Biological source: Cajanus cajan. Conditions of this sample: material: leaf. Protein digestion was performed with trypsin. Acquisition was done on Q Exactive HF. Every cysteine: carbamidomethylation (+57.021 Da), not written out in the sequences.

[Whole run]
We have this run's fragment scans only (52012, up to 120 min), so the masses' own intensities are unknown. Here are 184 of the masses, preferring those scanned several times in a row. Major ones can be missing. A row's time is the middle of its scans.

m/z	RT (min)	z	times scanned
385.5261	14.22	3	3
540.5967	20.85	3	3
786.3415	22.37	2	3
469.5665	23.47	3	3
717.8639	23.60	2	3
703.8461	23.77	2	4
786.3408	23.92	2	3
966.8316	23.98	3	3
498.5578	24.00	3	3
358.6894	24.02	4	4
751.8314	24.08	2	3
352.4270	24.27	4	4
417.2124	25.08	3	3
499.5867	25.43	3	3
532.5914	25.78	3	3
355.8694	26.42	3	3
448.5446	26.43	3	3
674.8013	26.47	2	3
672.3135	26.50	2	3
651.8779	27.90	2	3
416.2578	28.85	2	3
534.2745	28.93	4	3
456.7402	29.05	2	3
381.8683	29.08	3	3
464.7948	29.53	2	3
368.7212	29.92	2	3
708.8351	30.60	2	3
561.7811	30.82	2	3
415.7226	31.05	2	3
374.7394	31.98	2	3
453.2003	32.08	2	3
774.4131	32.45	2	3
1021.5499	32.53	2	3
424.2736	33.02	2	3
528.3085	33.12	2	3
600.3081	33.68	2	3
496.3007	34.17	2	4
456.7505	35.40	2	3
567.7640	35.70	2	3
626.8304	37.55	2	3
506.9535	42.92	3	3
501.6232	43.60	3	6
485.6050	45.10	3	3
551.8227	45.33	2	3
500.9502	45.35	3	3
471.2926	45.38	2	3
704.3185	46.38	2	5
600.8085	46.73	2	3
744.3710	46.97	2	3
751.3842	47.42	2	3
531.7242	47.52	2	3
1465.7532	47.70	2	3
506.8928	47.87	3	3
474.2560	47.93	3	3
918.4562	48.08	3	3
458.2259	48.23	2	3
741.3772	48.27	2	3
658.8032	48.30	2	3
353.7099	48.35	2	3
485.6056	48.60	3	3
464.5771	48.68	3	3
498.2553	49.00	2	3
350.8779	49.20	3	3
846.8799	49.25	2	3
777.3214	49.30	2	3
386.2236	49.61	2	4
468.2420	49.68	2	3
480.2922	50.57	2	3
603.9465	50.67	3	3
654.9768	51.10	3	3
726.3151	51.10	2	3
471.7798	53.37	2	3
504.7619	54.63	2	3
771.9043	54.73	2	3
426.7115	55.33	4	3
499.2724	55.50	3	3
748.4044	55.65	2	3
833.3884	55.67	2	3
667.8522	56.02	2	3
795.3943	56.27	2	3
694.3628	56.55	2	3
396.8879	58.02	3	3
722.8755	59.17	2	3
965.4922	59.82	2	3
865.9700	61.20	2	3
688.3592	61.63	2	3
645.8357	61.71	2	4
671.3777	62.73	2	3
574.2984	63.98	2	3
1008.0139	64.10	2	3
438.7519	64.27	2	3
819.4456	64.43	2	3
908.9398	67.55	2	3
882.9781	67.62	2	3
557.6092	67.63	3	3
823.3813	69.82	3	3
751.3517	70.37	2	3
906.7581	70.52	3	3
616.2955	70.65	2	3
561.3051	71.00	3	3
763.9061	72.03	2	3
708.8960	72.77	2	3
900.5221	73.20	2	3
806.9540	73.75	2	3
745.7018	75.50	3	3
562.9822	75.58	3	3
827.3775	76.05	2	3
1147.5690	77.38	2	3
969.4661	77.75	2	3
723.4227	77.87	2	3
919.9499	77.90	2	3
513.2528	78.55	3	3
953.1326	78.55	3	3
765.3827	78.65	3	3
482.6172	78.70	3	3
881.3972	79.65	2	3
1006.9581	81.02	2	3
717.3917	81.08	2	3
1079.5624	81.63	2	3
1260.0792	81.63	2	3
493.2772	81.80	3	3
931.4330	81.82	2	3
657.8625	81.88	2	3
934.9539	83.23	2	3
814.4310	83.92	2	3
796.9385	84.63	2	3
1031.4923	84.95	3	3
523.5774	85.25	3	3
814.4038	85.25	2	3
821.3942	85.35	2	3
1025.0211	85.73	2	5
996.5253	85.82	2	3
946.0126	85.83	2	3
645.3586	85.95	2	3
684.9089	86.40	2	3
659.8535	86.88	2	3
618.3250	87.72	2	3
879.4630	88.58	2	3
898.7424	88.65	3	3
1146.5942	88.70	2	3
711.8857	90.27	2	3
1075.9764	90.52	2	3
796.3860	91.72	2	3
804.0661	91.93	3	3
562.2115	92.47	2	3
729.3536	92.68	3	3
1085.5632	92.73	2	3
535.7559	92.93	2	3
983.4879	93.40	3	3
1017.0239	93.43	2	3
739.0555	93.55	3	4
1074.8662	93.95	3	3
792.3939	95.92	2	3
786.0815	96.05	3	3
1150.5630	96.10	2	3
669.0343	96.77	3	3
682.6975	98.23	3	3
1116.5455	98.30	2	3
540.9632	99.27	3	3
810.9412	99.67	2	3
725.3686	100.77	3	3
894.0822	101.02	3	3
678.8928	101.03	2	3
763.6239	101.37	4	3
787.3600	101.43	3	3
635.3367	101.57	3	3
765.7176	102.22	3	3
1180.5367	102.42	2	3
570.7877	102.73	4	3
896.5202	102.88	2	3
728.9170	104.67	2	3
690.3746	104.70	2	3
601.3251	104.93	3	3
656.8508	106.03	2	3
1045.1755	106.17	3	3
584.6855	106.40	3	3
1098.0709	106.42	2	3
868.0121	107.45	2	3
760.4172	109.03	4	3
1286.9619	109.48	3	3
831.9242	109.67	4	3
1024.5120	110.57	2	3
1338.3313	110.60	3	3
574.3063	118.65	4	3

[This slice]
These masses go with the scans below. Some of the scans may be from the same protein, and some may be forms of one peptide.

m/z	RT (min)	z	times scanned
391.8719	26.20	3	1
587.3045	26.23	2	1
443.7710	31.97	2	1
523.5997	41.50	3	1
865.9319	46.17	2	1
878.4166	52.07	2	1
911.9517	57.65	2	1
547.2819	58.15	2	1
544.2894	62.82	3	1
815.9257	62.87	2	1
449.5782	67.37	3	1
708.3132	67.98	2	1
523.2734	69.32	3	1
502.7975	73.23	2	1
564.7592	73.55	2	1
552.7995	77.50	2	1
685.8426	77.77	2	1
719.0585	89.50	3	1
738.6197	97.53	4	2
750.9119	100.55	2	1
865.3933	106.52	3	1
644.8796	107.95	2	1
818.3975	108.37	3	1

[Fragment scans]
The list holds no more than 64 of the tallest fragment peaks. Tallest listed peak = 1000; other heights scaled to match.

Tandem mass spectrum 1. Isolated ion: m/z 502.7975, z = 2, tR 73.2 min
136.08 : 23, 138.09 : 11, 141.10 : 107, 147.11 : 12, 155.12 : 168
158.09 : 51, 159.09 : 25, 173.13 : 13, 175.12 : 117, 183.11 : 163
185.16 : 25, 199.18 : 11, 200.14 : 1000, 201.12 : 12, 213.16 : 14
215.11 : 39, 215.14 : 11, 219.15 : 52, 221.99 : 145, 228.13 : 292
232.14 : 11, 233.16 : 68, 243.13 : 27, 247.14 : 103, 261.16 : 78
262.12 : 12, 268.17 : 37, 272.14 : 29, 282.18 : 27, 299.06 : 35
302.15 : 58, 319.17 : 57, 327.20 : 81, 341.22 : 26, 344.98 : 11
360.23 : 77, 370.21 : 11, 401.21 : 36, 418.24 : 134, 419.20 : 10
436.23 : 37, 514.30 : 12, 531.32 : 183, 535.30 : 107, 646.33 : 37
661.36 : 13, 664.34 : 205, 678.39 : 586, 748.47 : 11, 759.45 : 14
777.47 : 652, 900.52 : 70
Assigned peaks: y1 at 175.12; y2 at 232.14; y3 at 319.17; y4 at 418.24; y5 at 531.32; y6 at 678.39; y7 at 777.47; b2 at 228.13; b3 at 327.20; y1-NH3 at 158.09; y2-NH3 at 215.11; y3-NH3 at 302.15; y4-NH3 at 401.21; y5-NH3 at 514.30; y6-NH3 at 661.36; y7-H2O at 759.45; a2 at 200.14; IV-CO internal at 185.16; IV internal at 213.16; VF-CO internal at 219.15; FI-CO internal at 233.16; VF internal at 247.14; FI internal at 261.16; IVF internal at 360.23
First choice: NIVFIVSGR, 99%
From: Alpha,alpha-trehalose-phosphate synthase [UDP-forming] 7 (KK1_024104, A0A151TL18)

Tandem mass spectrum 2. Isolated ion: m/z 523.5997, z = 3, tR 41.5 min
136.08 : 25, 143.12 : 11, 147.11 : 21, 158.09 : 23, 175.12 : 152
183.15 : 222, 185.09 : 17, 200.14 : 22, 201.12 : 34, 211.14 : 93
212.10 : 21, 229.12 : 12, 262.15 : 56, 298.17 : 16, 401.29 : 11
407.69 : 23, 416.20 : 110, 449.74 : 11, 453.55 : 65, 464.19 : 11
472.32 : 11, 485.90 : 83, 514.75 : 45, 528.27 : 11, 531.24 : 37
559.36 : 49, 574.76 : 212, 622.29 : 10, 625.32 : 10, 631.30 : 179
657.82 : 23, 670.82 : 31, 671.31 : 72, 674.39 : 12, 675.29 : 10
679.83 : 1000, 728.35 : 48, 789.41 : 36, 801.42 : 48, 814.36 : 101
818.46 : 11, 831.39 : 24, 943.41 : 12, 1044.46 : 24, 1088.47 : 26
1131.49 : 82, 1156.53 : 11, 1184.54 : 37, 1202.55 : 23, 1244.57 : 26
Assigned peaks: y1 at 175.12; y3 at 464.19; y6 at 831.39; y6^2+ at 416.20; y8^2+ at 531.24; y9^2+ at 574.76; y10^2+ at 631.30; y11^2+ at 679.83; y11^3+ at 453.55; y12^2+ at 728.35; y12^3+ at 485.90; b2 at 211.14; y1-NH3 at 158.09; y6-NH3 at 814.36; y6-NH3^2+ at 407.69; y7-NH3 at 943.41; y8-NH3 at 1044.46; y9-NH3 at 1131.49; y10-NH3 at 1244.57; y10-H2O^2+ at 622.29; y11-H2O^2+ at 670.82; y11-NH3^2+ at 671.31; a2 at 183.15; LS internal at 201.12; PN internal at 212.10; PLS internal at 298.17; PLSTE internal at 528.27; PPLSTE internal at 625.32
First choice: LPPLSTEPNRCER, 99%
From: Thylakoid lumenal 17.4 kDa protein, chloroplastic (KK1_003971, A0A151SSI1)

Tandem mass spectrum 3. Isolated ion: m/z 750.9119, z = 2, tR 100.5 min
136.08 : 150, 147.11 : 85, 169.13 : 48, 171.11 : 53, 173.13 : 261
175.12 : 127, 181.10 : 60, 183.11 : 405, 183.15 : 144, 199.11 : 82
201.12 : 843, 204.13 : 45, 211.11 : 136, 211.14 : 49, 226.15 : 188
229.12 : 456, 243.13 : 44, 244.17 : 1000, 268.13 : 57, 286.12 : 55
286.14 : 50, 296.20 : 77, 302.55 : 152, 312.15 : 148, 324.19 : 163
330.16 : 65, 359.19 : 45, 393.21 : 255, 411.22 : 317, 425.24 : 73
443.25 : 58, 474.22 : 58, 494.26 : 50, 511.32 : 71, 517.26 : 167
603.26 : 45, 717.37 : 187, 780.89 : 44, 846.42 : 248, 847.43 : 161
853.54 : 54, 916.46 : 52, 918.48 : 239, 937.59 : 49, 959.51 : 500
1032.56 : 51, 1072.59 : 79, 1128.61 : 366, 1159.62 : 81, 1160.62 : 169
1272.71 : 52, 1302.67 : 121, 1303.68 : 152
Assigned peaks: y1 at 147.11; y2 at 244.17; y3 at 359.19; y5 at 517.26; y7 at 717.37; y8 at 846.42; y9 at 959.51; y10 at 1072.59; y11 at 1159.62; y12 at 1272.71; b2 at 229.12; y2-H2O at 226.15; b2-H2O at 211.11; b3-H2O at 324.19; b4-H2O at 411.22; a2 at 201.12; LE internal at 243.13; LES-H2O internal at 312.15; LES internal at 330.16; SILE internal at 443.25
First choice: EVLSILESLSADPK, 99%
From: Alpha,alpha-trehalose-phosphate synthase [UDP-forming] 7 (KK1_024104, A0A151TL18)

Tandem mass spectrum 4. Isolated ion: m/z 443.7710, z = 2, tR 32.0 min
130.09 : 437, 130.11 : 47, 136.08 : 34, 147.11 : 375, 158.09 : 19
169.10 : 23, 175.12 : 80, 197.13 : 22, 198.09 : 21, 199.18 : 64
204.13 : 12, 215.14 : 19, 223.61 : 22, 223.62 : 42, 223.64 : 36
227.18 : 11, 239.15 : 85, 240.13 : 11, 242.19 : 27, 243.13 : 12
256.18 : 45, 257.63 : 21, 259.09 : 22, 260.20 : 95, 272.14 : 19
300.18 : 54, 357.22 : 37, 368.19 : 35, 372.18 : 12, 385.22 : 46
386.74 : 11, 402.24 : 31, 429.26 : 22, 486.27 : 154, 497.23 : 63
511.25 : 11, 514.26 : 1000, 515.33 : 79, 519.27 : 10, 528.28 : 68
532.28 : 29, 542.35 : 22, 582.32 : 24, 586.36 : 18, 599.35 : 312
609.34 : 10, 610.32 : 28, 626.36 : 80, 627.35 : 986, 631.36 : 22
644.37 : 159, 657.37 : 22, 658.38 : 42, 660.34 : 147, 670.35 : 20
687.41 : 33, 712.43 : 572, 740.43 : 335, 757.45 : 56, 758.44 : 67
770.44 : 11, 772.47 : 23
Assigned peaks: y1 at 147.11; y2 at 260.20; y5 at 631.36; b2 at 256.18; b3 at 385.22; b4 at 514.26; b4^2+ at 257.63; b5 at 627.35; b6 at 740.43; y1-NH3 at 130.09; y2-H2O at 242.19; y6-NH3 at 770.44; b2-NH3 at 239.15; b3-NH3 at 368.19; b4-NH3 at 497.23; b5-H2O at 609.34; b5-NH3 at 610.32; a3 at 357.22; a4 at 486.27; a5 at 599.35; a6 at 712.43; IL-CO internal at 199.18; EI-CO internal at 215.14; IL internal at 227.18; EI internal at 243.13; EE internal at 259.09; EEI internal at 372.18; REEI internal at 528.28
First choice: VREEILK, 99%
From: Alpha,alpha-trehalose-phosphate synthase [UDP-forming] 7 (KK1_024104, A0A151TL18)

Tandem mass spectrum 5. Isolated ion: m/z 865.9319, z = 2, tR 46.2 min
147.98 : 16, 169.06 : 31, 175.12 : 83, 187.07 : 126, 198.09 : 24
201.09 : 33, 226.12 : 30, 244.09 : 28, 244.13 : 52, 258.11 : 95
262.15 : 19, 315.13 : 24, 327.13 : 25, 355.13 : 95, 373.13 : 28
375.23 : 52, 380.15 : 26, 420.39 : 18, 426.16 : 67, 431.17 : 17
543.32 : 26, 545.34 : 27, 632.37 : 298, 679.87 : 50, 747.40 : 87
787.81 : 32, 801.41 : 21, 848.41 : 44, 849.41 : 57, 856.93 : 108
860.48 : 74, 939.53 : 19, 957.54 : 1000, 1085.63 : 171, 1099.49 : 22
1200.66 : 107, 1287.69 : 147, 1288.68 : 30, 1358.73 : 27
Assigned peaks: y1 at 175.12; y2 at 262.15; y3 at 375.23; y5 at 545.34; y6 at 632.37; y7 at 747.40; y8 at 860.48; y9 at 957.54; y10 at 1085.63; y10^2+ at 543.32; y11 at 1200.66; y12 at 1287.69; y13 at 1358.73; y13^2+ at 679.87; y16^2+ at 801.41; b2 at 187.07; b3 at 244.09; b4 at 373.13; b11 at 1099.49; y9-H2O at 939.53; b2-H2O at 169.06; b4-H2O at 355.13; b5-H2O at 426.16; precursor-H2O^2+ at 856.93; EA internal at 201.09; DK internal at 244.13; GEA internal at 258.11; GGEA internal at 315.13
First choice: EGGEASDKPIDSAVLSR, 99%
From: non-specific serine/threonine protein kinase (KK1_004528, A0A151STS4)

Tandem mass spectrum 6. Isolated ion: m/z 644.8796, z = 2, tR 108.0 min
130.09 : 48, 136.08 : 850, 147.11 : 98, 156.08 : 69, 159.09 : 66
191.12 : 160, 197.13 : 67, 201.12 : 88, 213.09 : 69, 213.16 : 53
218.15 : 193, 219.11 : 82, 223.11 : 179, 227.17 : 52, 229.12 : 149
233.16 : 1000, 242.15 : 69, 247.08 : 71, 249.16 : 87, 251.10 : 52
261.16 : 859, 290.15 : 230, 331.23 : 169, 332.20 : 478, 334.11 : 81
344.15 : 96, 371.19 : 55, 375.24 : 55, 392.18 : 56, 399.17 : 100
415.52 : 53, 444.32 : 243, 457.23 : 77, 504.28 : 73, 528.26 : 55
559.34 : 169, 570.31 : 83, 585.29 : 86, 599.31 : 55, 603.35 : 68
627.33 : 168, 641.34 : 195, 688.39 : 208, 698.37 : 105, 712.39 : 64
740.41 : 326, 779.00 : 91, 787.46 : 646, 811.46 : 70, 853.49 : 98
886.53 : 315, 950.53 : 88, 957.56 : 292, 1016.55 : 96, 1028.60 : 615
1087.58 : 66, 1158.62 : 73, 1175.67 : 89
Assigned peaks: y1 at 147.11; y2 at 218.15; y3 at 331.23; y4 at 444.32; y5 at 559.34; y6 at 688.39; y7 at 787.46; y8 at 886.53; y9 at 957.56; y10 at 1028.60; y11 at 1175.67; b2 at 261.16; b3 at 332.20; y1-NH3 at 130.09; y2-NH3 at 201.12; a2 at 233.16; FA-CO internal at 191.12; FA internal at 219.11; LL internal at 227.17; VE internal at 229.12; AAV internal at 242.15; FAA internal at 290.15; VED internal at 344.15; VEDL internal at 457.23
First choice: IFAAVVEDLLAK, 99%
From: Pectin acetylesterase (KK1_011985, A0A151TFB9)
Probably co-isolated: YSMDLYAAYIVESLRH, charge 3, m/z 644.32; its peaks: y1 at 156.08; b2 at 251.10; y5 at 641.34; y6 at 740.41; y7 at 853.49; y8 at 1016.55; y10 at 1158.62

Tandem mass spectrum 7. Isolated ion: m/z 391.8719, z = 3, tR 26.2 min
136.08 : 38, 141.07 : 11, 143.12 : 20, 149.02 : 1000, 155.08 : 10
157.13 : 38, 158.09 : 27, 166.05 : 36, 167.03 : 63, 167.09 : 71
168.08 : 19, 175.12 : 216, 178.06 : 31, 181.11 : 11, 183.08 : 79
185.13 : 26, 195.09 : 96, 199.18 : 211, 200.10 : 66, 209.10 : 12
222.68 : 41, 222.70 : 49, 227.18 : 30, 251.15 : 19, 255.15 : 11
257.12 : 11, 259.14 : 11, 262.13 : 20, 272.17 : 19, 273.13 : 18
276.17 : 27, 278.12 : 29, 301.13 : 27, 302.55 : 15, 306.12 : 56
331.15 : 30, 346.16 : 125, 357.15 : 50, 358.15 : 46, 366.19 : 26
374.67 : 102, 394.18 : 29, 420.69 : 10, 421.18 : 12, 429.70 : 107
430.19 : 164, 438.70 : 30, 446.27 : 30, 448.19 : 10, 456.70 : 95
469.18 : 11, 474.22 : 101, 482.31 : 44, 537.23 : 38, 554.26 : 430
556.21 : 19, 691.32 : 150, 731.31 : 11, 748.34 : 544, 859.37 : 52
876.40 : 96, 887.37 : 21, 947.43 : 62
Assigned peaks: y1 at 175.12; y4 at 554.26; y5 at 691.32; y5^2+ at 346.16; y6 at 748.34; y6^2+ at 374.67; y7 at 876.40; y7^2+ at 438.70; y8 at 947.43; y8^2+ at 474.22; b2 at 227.18; y1-NH3 at 158.09; y4-NH3 at 537.23; y6-NH3 at 731.31; y7-NH3 at 859.37; y7-H2O^2+ at 429.70; y7-NH3^2+ at 430.19; a2 at 199.18; IA-CO internal at 157.13; GH-CO internal at 167.09; IA internal at 185.13; GH internal at 195.09; AQ internal at 200.10; AQG internal at 257.12; HY-CO internal at 273.13; HY internal at 301.13; GHY internal at 358.15; AQGH internal at 394.18; immonium Y at 136.08
First choice: IIAQGHYSER, 99%
From: non-specific serine/threonine protein kinase (KK1_004528, A0A151STS4)

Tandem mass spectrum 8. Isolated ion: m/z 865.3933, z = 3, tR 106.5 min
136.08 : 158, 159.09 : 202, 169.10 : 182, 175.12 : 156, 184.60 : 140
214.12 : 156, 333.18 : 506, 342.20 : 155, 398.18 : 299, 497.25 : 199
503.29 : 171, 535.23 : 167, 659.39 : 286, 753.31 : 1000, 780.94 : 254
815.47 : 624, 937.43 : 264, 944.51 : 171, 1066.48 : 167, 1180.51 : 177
Assigned peaks: y3 at 333.18; y5 at 535.23; y7 at 753.31; y9 at 937.43; y10 at 1066.48; y11 at 1180.51; b2 at 214.12; b4 at 497.25; NPW internal at 398.18; immonium W at 159.09
First choice: VNPWNVEATAEAMNEAISMSDGEK as its M+1 isotope, 90%
From: Alpha,alpha-trehalose-phosphate synthase [UDP-forming] 7 (KK1_024104, A0A151TL18)

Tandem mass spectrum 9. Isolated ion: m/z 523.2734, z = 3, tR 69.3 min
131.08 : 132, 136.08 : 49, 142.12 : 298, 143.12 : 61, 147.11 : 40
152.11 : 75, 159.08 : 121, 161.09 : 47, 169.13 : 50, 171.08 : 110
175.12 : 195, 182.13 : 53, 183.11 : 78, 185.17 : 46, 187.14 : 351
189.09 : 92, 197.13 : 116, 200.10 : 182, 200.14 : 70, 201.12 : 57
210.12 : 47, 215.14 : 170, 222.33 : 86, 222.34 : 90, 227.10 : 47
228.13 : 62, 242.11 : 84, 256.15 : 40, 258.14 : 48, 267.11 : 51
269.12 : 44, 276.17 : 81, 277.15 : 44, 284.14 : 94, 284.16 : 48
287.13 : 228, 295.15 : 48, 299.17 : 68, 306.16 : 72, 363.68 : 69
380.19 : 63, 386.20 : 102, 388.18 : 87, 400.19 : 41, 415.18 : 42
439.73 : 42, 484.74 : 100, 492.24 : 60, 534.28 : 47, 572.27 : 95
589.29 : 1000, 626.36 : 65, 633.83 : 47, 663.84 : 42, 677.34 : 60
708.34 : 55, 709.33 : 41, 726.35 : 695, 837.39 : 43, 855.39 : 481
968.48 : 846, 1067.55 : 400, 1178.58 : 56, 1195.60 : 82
Assigned peaks: y1 at 175.12; y2 at 306.16; y3 at 492.24; y4 at 589.29; y4^2+ at 295.15; y5 at 726.35; y5^2+ at 363.68; y6 at 855.39; y7 at 968.48; y7^2+ at 484.74; y8 at 1067.55; y8^2+ at 534.28; y9 at 1195.60; y10^2+ at 633.83; y11^2+ at 677.34; b2 at 215.14; y4-NH3 at 572.27; y5-NH3 at 709.33; y6-H2O at 837.39; y9-NH3 at 1178.58; b2-H2O at 197.13; b3-H2O at 284.16; a2 at 187.14; SA-CO internal at 131.08; SA internal at 159.08; TS-CO internal at 161.09; TS-H2O internal at 171.08; TS internal at 189.09; AQ internal at 200.10; QV-CO internal at 200.14; QV internal at 228.13; PW-CO internal at 256.15; EH internal at 267.11; SAQ-H2O internal at 269.12; PW internal at 284.14; SAQ internal at 287.13; AQV internal at 299.17; LEH internal at 380.19; SAQV internal at 386.20; TSAQ internal at 388.18; PWM internal at 415.18
First choice: ITSAQVLEHPWMR, 99%
From: non-specific serine/threonine protein kinase (KK1_004528, A0A151STS4)

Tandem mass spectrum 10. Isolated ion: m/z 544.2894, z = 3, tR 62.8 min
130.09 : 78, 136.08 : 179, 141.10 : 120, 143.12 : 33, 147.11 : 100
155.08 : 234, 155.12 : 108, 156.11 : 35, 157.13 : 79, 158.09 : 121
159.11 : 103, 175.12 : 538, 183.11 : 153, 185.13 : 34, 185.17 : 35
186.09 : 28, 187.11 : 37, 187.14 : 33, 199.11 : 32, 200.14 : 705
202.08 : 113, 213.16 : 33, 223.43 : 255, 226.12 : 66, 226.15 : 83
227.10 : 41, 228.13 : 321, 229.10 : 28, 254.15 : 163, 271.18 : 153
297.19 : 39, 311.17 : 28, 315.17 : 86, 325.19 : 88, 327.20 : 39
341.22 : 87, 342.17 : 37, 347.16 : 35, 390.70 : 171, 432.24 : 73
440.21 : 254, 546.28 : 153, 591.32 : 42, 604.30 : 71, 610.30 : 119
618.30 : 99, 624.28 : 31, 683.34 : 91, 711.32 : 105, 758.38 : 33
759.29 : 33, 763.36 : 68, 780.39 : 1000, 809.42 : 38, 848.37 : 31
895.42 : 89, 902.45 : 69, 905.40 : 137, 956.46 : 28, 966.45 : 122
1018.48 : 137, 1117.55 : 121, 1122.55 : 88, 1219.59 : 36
Assigned peaks: y1 at 175.12; y4 at 546.28; y5 at 683.34; y5^2+ at 342.17; y6 at 780.39; y6^2+ at 390.70; y7 at 895.42; y8 at 966.45; y10 at 1122.55; y11 at 1219.59; y11^2+ at 610.30; b2 at 228.13; b3 at 341.22; y1-NH3 at 158.09; y6-NH3 at 763.36; a2 at 200.14; PG internal at 155.08; LA-CO internal at 157.13; LA internal at 185.13; GQ internal at 186.09; APG internal at 226.12; PGV internal at 254.15; APGV internal at 325.19; PGVAD internal at 440.21
First choice: NILAPGVADPHGQWR, 90%
From: Pectin acetylesterase (KK1_011985, A0A151TFB9)

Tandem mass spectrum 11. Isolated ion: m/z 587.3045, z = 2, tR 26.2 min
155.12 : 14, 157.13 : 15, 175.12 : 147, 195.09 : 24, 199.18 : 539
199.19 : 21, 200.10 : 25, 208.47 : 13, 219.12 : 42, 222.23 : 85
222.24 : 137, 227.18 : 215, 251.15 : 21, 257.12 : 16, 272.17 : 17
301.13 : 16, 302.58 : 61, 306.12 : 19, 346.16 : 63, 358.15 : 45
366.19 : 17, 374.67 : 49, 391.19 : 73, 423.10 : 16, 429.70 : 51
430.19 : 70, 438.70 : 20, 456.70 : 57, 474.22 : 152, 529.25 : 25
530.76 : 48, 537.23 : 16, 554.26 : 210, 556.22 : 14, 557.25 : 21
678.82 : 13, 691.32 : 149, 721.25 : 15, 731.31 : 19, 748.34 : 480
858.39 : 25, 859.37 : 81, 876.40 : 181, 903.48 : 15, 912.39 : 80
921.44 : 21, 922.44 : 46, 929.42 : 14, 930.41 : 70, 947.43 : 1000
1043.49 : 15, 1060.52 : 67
The same neutral mass as scan 7, at another charge and at about the same time. Recurring here: scan 7's y5, y5^2+, y6, y6^2+, y7, y7^2+, y8 and y8^2+.
Assigned peaks: y1 at 175.12; y3 at 391.19; y4 at 554.26; y5 at 691.32; y5^2+ at 346.16; y6 at 748.34; y6^2+ at 374.67; y7 at 876.40; y7^2+ at 438.70; y8 at 947.43; y8^2+ at 474.22; y9 at 1060.52; y9^2+ at 530.76; b2 at 227.18; y4-NH3 at 537.23; y6-NH3 at 731.31; y7-H2O at 858.39; y7-NH3 at 859.37; y7-H2O^2+ at 429.70; y7-NH3^2+ at 430.19; y8-H2O at 929.42; y8-NH3 at 930.41; y9-NH3 at 1043.49; a2 at 199.18; GH internal at 195.09; AQ internal at 200.10; AQG internal at 257.12; HY internal at 301.13; GHY internal at 358.15
First choice: IIAQGHYSER, 99%
From: non-specific serine/threonine protein kinase (KK1_004528, A0A151STS4)

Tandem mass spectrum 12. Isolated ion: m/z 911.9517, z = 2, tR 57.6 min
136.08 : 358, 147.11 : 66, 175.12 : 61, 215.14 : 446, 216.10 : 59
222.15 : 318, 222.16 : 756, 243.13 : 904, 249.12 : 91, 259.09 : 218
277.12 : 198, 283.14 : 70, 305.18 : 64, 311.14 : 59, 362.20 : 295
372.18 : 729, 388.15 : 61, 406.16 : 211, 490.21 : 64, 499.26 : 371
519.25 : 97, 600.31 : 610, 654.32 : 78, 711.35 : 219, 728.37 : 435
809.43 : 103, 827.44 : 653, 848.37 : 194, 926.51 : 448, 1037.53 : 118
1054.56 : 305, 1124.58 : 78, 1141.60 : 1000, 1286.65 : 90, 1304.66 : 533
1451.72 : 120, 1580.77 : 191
Assigned peaks: y1 at 147.11; y3 at 305.18; y4 at 362.20; y5 at 499.26; y6 at 600.31; y7 at 728.37; y8 at 827.44; y9 at 926.51; y10 at 1054.56; y11 at 1141.60; y12 at 1304.66; y13 at 1451.72; y14 at 1580.77; b2 at 243.13; b3 at 372.18; b4 at 519.25; y7-NH3 at 711.35; y8-H2O at 809.43; y10-NH3 at 1037.53; y11-NH3 at 1124.58; y12-H2O at 1286.65; a2 at 215.14; SQ internal at 216.10; EF-CO internal at 249.12; EE internal at 259.09; EF internal at 277.12; FY-CO internal at 283.14; FY internal at 311.14; EEF-H2O internal at 388.15; EEF internal at 406.16; immonium Y at 136.08
First choice: IEEFYSQVVQTHGSAK, 99%
From: Pectin acetylesterase (KK1_011985, A0A151TFB9)

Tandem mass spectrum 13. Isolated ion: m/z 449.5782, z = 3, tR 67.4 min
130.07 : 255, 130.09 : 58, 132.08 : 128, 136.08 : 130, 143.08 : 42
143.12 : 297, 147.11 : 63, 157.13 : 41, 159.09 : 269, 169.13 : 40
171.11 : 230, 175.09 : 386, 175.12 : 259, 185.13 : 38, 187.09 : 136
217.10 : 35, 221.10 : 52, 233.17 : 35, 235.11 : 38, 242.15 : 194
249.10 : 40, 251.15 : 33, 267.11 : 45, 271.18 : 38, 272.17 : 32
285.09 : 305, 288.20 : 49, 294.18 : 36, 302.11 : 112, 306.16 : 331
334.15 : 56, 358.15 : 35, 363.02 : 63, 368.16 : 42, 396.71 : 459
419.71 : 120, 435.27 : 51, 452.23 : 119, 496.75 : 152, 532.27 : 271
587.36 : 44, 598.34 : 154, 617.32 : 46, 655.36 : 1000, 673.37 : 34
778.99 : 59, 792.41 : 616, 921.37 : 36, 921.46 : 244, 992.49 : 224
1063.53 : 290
Assigned peaks: y1 at 175.12; y2 at 288.20; y3 at 435.27; y4 at 598.34; y5 at 655.36; y6 at 792.41; y6^2+ at 396.71; y7 at 921.46; y8 at 992.49; y8^2+ at 496.75; y9 at 1063.53; y9^2+ at 532.27; y11^2+ at 617.32; b2 at 171.11; y2-NH3 at 271.18; y7-H2O^2+ at 452.23; a2 at 143.12; AA internal at 143.08; IA-CO internal at 157.13; IA internal at 185.13; GIA internal at 242.15; EH-H2O internal at 249.10; EH internal at 267.11; HGY internal at 358.15; GYF internal at 368.16; immonium Y at 136.08
First choice: LGIAAEHGYFLR, 50% or LGLAAEHGYFLR, 25% or IGLAAEHGYFLR, 25%
From: Alpha,alpha-trehalose-phosphate synthase [UDP-forming] 7 (KK1_024104, A0A151TL18)

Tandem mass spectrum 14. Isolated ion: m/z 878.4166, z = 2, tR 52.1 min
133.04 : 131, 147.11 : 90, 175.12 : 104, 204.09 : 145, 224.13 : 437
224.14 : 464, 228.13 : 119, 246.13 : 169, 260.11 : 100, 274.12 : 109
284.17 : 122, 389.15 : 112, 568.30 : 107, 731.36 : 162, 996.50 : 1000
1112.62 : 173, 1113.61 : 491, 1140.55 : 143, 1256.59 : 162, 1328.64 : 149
Assigned peaks: y1 at 147.11; y2 at 284.17; y4 at 568.30; y5 at 731.36; y8 at 996.50; y10 at 1140.55; b3 at 228.13; CLD internal at 389.15; immonium C(cam) at 133.04
First choice: GAVCLDGSPPAYHFHK, 90%
From: Pectin acetylesterase (KK1_011985, A0A151TFB9)

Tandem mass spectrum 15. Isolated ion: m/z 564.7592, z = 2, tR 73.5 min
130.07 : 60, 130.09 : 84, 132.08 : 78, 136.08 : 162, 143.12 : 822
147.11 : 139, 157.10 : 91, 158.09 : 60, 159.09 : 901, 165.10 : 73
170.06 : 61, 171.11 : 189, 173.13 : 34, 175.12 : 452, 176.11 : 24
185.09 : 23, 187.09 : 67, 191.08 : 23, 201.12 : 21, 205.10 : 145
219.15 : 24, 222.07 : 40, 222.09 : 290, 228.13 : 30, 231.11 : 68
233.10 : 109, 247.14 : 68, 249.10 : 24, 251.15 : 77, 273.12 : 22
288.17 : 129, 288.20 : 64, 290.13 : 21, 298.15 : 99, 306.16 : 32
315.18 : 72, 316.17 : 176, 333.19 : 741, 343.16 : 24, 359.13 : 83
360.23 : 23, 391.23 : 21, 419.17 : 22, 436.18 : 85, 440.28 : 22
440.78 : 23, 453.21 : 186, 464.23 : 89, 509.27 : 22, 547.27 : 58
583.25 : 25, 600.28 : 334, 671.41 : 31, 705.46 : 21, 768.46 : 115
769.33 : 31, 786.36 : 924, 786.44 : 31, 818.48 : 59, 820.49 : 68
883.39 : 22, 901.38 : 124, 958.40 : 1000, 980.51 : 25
Assigned peaks: y1 at 175.12; y3 at 453.21; y4 at 600.28; y5 at 786.36; y6 at 901.38; y7 at 958.40; b2 at 171.11; b3 at 228.13; b4 at 343.16; y1-NH3 at 158.09; y2-NH3 at 273.12; y3-NH3 at 436.18; y4-NH3 at 583.25; y5-NH3 at 769.33; a2 at 143.12; VG internal at 157.10; GDW internal at 359.13; immonium Y at 136.08; immonium W at 159.09
First choice: AVGDWFYDR, 99%
From: Pectin acetylesterase (KK1_011985, A0A151TFB9)

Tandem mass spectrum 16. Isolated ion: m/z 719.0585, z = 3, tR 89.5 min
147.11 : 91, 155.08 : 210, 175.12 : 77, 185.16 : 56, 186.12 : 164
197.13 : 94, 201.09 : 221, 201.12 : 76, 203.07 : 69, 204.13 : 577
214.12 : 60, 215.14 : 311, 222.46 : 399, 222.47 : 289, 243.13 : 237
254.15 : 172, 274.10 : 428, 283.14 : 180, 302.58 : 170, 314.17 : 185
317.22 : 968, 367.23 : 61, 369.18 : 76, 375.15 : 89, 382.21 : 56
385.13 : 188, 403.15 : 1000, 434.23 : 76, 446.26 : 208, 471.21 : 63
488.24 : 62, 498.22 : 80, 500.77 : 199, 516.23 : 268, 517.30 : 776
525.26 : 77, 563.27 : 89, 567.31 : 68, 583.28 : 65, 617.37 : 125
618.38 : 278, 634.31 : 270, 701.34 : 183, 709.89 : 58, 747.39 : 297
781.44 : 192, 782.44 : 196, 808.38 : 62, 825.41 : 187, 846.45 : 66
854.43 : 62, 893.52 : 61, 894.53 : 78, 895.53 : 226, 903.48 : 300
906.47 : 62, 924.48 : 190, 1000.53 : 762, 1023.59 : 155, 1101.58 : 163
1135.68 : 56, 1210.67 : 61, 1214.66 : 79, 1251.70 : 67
Assigned peaks: nothing assigned
First choice: unassigned

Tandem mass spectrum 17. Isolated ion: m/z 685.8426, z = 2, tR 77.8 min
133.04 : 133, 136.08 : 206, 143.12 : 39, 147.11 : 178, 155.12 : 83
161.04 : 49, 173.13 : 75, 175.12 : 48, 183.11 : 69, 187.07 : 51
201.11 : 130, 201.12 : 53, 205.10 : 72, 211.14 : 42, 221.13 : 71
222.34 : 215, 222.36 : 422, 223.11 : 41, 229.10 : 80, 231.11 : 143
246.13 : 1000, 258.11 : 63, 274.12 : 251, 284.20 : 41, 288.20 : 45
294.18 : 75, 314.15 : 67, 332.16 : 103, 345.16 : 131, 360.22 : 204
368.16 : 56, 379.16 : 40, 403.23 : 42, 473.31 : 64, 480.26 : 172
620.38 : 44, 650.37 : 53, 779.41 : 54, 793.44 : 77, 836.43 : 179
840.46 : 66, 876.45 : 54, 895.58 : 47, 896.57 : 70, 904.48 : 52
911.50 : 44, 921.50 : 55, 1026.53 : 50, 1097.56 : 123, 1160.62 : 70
Assigned peaks: y1 at 147.11; y3 at 360.22; y4 at 473.31; y5 at 620.38; y7 at 840.46; y8 at 911.50; y9 at 1026.53; y10 at 1097.56; b2 at 274.12; b3 at 345.16; a1 at 133.04; a2 at 246.13; AD internal at 187.07; ADA internal at 258.11; GYF internal at 368.16; immonium Y at 136.08
First choice: CLADAGYFINVK, 99%
From: Pectin acetylesterase (KK1_011985, A0A151TFB9)

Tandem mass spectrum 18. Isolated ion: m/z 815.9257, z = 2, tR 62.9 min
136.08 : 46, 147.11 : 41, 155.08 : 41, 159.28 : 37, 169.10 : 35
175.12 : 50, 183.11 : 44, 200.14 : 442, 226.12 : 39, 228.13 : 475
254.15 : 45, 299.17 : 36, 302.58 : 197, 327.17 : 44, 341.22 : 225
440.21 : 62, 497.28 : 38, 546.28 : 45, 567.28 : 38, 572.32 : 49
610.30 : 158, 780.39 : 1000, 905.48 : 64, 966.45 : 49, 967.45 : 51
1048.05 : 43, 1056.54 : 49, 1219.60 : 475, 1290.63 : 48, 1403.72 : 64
The same neutral mass as scan 10, at another charge and at about the same time. Recurring here: scan 10's b2, b3, y1, y4, y6, y8, y11 and y11^2+.
Assigned peaks: y1 at 175.12; y4 at 546.28; y6 at 780.39; y8 at 966.45; y11 at 1219.60; y11^2+ at 610.30; y12 at 1290.63; y13 at 1403.72; b2 at 228.13; b3 at 341.22; a2 at 200.14; PG internal at 155.08; AP internal at 169.10; APG internal at 226.12; PGV internal at 254.15; PGVAD internal at 440.21; y8 isotope at 967.45
First choice: NILAPGVADPHGQWR, 99%
From: Pectin acetylesterase (KK1_011985, A0A151TFB9)

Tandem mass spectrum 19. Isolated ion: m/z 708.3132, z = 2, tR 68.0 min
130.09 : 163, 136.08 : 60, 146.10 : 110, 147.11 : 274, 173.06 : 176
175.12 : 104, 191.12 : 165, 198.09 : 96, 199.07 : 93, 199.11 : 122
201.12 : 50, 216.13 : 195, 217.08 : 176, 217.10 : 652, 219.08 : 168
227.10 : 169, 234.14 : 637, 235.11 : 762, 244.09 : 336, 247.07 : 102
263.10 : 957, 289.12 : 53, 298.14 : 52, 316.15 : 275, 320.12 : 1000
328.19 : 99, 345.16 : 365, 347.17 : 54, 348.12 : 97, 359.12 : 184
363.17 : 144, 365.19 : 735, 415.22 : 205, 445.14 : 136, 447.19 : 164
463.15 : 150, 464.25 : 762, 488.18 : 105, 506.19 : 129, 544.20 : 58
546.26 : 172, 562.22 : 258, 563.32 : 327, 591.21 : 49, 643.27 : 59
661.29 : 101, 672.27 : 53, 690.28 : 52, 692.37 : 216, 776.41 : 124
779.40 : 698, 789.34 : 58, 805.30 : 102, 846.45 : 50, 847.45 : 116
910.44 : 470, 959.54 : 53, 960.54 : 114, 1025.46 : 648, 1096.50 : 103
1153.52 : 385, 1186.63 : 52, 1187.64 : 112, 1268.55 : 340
Assigned peaks: y1 at 147.11; y2 at 234.14; y3 at 365.19; y4 at 464.25; y5 at 563.32; y6 at 692.37; y7 at 779.40; y8 at 910.44; y9 at 1025.46; y10 at 1096.50; y11 at 1153.52; y12 at 1268.55; b2 at 263.10; b3 at 320.12; b5 at 506.19; y1-NH3 at 130.09; y2-H2O at 216.13; y3-H2O at 347.17; b5-H2O at 488.18; a2 at 235.11; DG internal at 173.06; SE-H2O internal at 199.07; SE internal at 217.08; MS internal at 219.08; DGA internal at 244.09; DM internal at 247.07; SEV-H2O internal at 298.14; SEV internal at 316.15; EVV internal at 328.19; MSE internal at 348.12; DGAD internal at 359.12; SEVV internal at 415.22; MSEV internal at 447.19; DMSE internal at 463.15
First choice: FDGADMSEVVMSK, 99%
From: Thylakoid lumenal 17.4 kDa protein, chloroplastic (KK1_003971, A0A151SSI1)

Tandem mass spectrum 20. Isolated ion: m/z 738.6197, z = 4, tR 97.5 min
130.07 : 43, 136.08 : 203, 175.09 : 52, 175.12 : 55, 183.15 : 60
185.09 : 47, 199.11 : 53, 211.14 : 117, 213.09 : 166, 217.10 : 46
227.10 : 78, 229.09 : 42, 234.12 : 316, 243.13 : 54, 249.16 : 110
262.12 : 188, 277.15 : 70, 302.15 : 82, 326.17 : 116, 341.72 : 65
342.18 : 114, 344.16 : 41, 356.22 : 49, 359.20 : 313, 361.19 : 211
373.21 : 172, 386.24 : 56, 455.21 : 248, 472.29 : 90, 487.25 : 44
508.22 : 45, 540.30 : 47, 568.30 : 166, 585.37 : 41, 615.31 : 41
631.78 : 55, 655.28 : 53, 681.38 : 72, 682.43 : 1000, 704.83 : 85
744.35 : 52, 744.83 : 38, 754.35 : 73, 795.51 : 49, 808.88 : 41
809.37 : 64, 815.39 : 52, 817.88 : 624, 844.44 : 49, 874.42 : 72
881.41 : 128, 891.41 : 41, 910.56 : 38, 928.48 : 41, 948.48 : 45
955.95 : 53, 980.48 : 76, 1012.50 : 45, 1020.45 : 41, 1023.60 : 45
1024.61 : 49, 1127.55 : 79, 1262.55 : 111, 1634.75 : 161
Assigned peaks: nothing assigned
First choice: unknown

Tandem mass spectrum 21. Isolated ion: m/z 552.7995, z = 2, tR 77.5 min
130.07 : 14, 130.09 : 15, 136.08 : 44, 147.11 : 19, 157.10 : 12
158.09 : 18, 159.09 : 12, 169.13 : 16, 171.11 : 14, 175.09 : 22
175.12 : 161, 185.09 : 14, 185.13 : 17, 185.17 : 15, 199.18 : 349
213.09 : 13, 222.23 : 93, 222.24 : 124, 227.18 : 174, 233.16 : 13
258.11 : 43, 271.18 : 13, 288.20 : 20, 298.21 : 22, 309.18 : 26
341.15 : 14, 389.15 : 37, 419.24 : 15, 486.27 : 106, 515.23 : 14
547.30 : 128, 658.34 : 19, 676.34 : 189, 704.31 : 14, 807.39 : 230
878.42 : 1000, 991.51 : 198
Assigned peaks: y1 at 175.12; y2 at 288.20; y3 at 419.24; y4 at 547.30; y5 at 676.34; y6 at 807.39; y7 at 878.42; y8 at 991.51; b2 at 227.18; b3 at 298.21; y1-NH3 at 158.09; y2-NH3 at 271.18; y5-H2O at 658.34; a2 at 199.18; LA internal at 185.13; EQ internal at 258.11; MEQ internal at 389.15
First choice: ILAMEQMLR, 99%
From: Alpha,alpha-trehalose-phosphate synthase [UDP-forming] 7 (KK1_024104, A0A151TL18)

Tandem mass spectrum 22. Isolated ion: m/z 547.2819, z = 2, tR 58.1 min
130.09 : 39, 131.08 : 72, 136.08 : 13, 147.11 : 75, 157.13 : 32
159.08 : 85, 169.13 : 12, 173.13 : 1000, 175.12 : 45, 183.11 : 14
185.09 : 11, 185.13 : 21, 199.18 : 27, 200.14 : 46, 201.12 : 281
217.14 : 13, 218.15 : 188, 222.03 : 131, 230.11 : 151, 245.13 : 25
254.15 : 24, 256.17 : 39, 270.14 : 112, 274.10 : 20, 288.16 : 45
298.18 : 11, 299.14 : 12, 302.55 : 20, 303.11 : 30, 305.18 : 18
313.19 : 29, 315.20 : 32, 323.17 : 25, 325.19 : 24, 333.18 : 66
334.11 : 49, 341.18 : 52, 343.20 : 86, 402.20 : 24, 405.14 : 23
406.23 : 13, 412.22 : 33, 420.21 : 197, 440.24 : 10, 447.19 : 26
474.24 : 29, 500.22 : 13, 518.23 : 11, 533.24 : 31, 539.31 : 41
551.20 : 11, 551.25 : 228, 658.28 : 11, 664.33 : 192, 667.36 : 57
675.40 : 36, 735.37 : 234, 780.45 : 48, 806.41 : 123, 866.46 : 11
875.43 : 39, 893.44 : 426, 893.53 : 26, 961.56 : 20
Assigned peaks: y1 at 147.11; y2 at 218.15; y3 at 333.18; y4 at 420.21; y5 at 551.25; y6 at 664.33; y7 at 735.37; y8 at 806.41; y9 at 893.44; b2 at 201.12; b3 at 288.16; y1-NH3 at 130.09; y2-H2O at 200.14; y4-H2O at 402.20; y5-H2O at 533.24; y9-H2O at 875.43; b2-H2O at 183.11; b3-H2O at 270.14; b4-H2O at 341.18; b5-H2O at 412.22; a2 at 173.13; SA-CO internal at 131.08; AL-CO internal at 157.13; SA internal at 159.08; AL internal at 185.13; LM-CO internal at 217.14; SAA internal at 230.11; LM internal at 245.13; AAL internal at 256.17; SDA internal at 274.10; MSD internal at 334.11; LSAA internal at 343.20; MSDA internal at 405.14; LMSD internal at 447.19
First choice: SLSAALMSDAK, 99%
From: Thylakoid lumenal 17.4 kDa protein, chloroplastic (KK1_003971, A0A151SSI1)
Probably co-isolated: MGNIGVLTGTK, charge 2, m/z 545.80; its peaks: b3 at 303.11; y3 at 305.18; y4 at 406.23; y7 at 675.40

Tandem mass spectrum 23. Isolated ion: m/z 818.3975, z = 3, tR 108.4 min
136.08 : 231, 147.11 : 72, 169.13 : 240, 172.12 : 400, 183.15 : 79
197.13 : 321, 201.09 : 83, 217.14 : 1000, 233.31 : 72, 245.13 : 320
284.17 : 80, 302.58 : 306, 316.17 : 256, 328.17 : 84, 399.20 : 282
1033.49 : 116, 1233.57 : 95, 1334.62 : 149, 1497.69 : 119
Assigned peaks: y1 at 147.11; y2 at 284.17; y9 at 1033.49; y11 at 1233.57; y12 at 1334.62; y13 at 1497.69; b2 at 245.13; b3 at 316.17; a2 at 217.14; PV-CO internal at 169.13; PV internal at 197.13; AE internal at 201.09; PVM internal at 328.17; PVMA internal at 399.20; immonium Y at 136.08
First choice: MIAEPVMALYTEATDGSFIEHK, 90%
From: a variant or close relative of Alpha,alpha-trehalose-phosphate synthase [UDP-forming] 7 (KK1_024104, A0A151TL18)

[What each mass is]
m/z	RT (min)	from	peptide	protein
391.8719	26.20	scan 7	IIAQGHYSER	non-specific serine/threonine protein kinase (A0A151STS4)
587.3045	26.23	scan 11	IIAQGHYSER	non-specific serine/threonine protein kinase (A0A151STS4)
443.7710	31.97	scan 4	VREEILK	Alpha,alpha-trehalose-phosphate synthase [UDP-forming] 7 (A0A151TL18)
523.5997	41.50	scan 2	LPPLSTEPNRCER	Thylakoid lumenal 17.4 kDa protein, chloroplastic (A0A151SSI1)
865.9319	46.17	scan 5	EGGEASDKPIDSAVLSR	non-specific serine/threonine protein kinase (A0A151STS4)
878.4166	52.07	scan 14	GAVCLDGSPPAYHFHK	Pectin acetylesterase (A0A151TFB9)
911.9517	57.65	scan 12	IEEFYSQVVQTHGSAK	Pectin acetylesterase (A0A151TFB9)
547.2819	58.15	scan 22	SLSAALMSDAK	Thylakoid lumenal 17.4 kDa protein, chloroplastic (A0A151SSI1)
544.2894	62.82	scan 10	NILAPGVADPHGQWR	Pectin acetylesterase (A0A151TFB9)
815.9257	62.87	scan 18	NILAPGVADPHGQWR	Pectin acetylesterase (A0A151TFB9)
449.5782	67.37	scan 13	LGIAAEHGYFLR (I or L uncertain)	Alpha,alpha-trehalose-phosphate synthase [UDP-forming] 7 (A0A151TL18)
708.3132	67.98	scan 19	FDGADMSEVVMSK	Thylakoid lumenal 17.4 kDa protein, chloroplastic (A0A151SSI1)
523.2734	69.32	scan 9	ITSAQVLEHPWMR	non-specific serine/threonine protein kinase (A0A151STS4)
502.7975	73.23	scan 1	NIVFIVSGR	Alpha,alpha-trehalose-phosphate synthase [UDP-forming] 7 (A0A151TL18)
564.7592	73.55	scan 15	AVGDWFYDR	Pectin acetylesterase (A0A151TFB9)
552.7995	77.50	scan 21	ILAMEQMLR	Alpha,alpha-trehalose-phosphate synthase [UDP-forming] 7 (A0A151TL18)
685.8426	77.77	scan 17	CLADAGYFINVK	Pectin acetylesterase (A0A151TFB9)
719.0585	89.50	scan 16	unlabelled	-
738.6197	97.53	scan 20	unlabelled	-
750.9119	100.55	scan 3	EVLSILESLSADPK	Alpha,alpha-trehalose-phosphate synthase [UDP-forming] 7 (A0A151TL18)
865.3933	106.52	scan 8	VNPWNVEATAEAMNEAISMSDGEK as its M+1 isotope	Alpha,alpha-trehalose-phosphate synthase [UDP-forming] 7 (A0A151TL18)
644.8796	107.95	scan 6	IFAAVVEDLLAK	Pectin acetylesterase (A0A151TFB9)
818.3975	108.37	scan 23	MIAEPVMALYTEATDGSFIEHK	a variant or close relative of Alpha,alpha-trehalose-phosphate synthase [UDP-forming] 7 (A0A151TL18)

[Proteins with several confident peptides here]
- Scans 1, 3, 4, 8, 13, 21 and 23: 7 peptides of Alpha,alpha-trehalose-phosphate synthase [UDP-forming] 7 (KK1_024104, A0A151TL18) or of its close relatives.
- Scans 2, 19 and 22: 3 peptides of Thylakoid lumenal 17.4 kDa protein, chloroplastic (KK1_003971, A0A151SSI1). These scans cover residues 84-96 and 132-155 of its 238 residues.
- Scans 5, 7, 9 and 11: 3 peptides of non-specific serine/threonine protein kinase (KK1_004528, A0A151STS4). These scans cover residues 164-173 and 321-350 of its 522 residues.
- Scans 6, 10, 12, 14, 15, 17 and 18: 6 peptides of Pectin acetylesterase (KK1_011985, A0A151TFB9). These scans cover residues 39-54, 149-160, 199-210, 218-233, 276-290 and 362-370 of its 399 residues.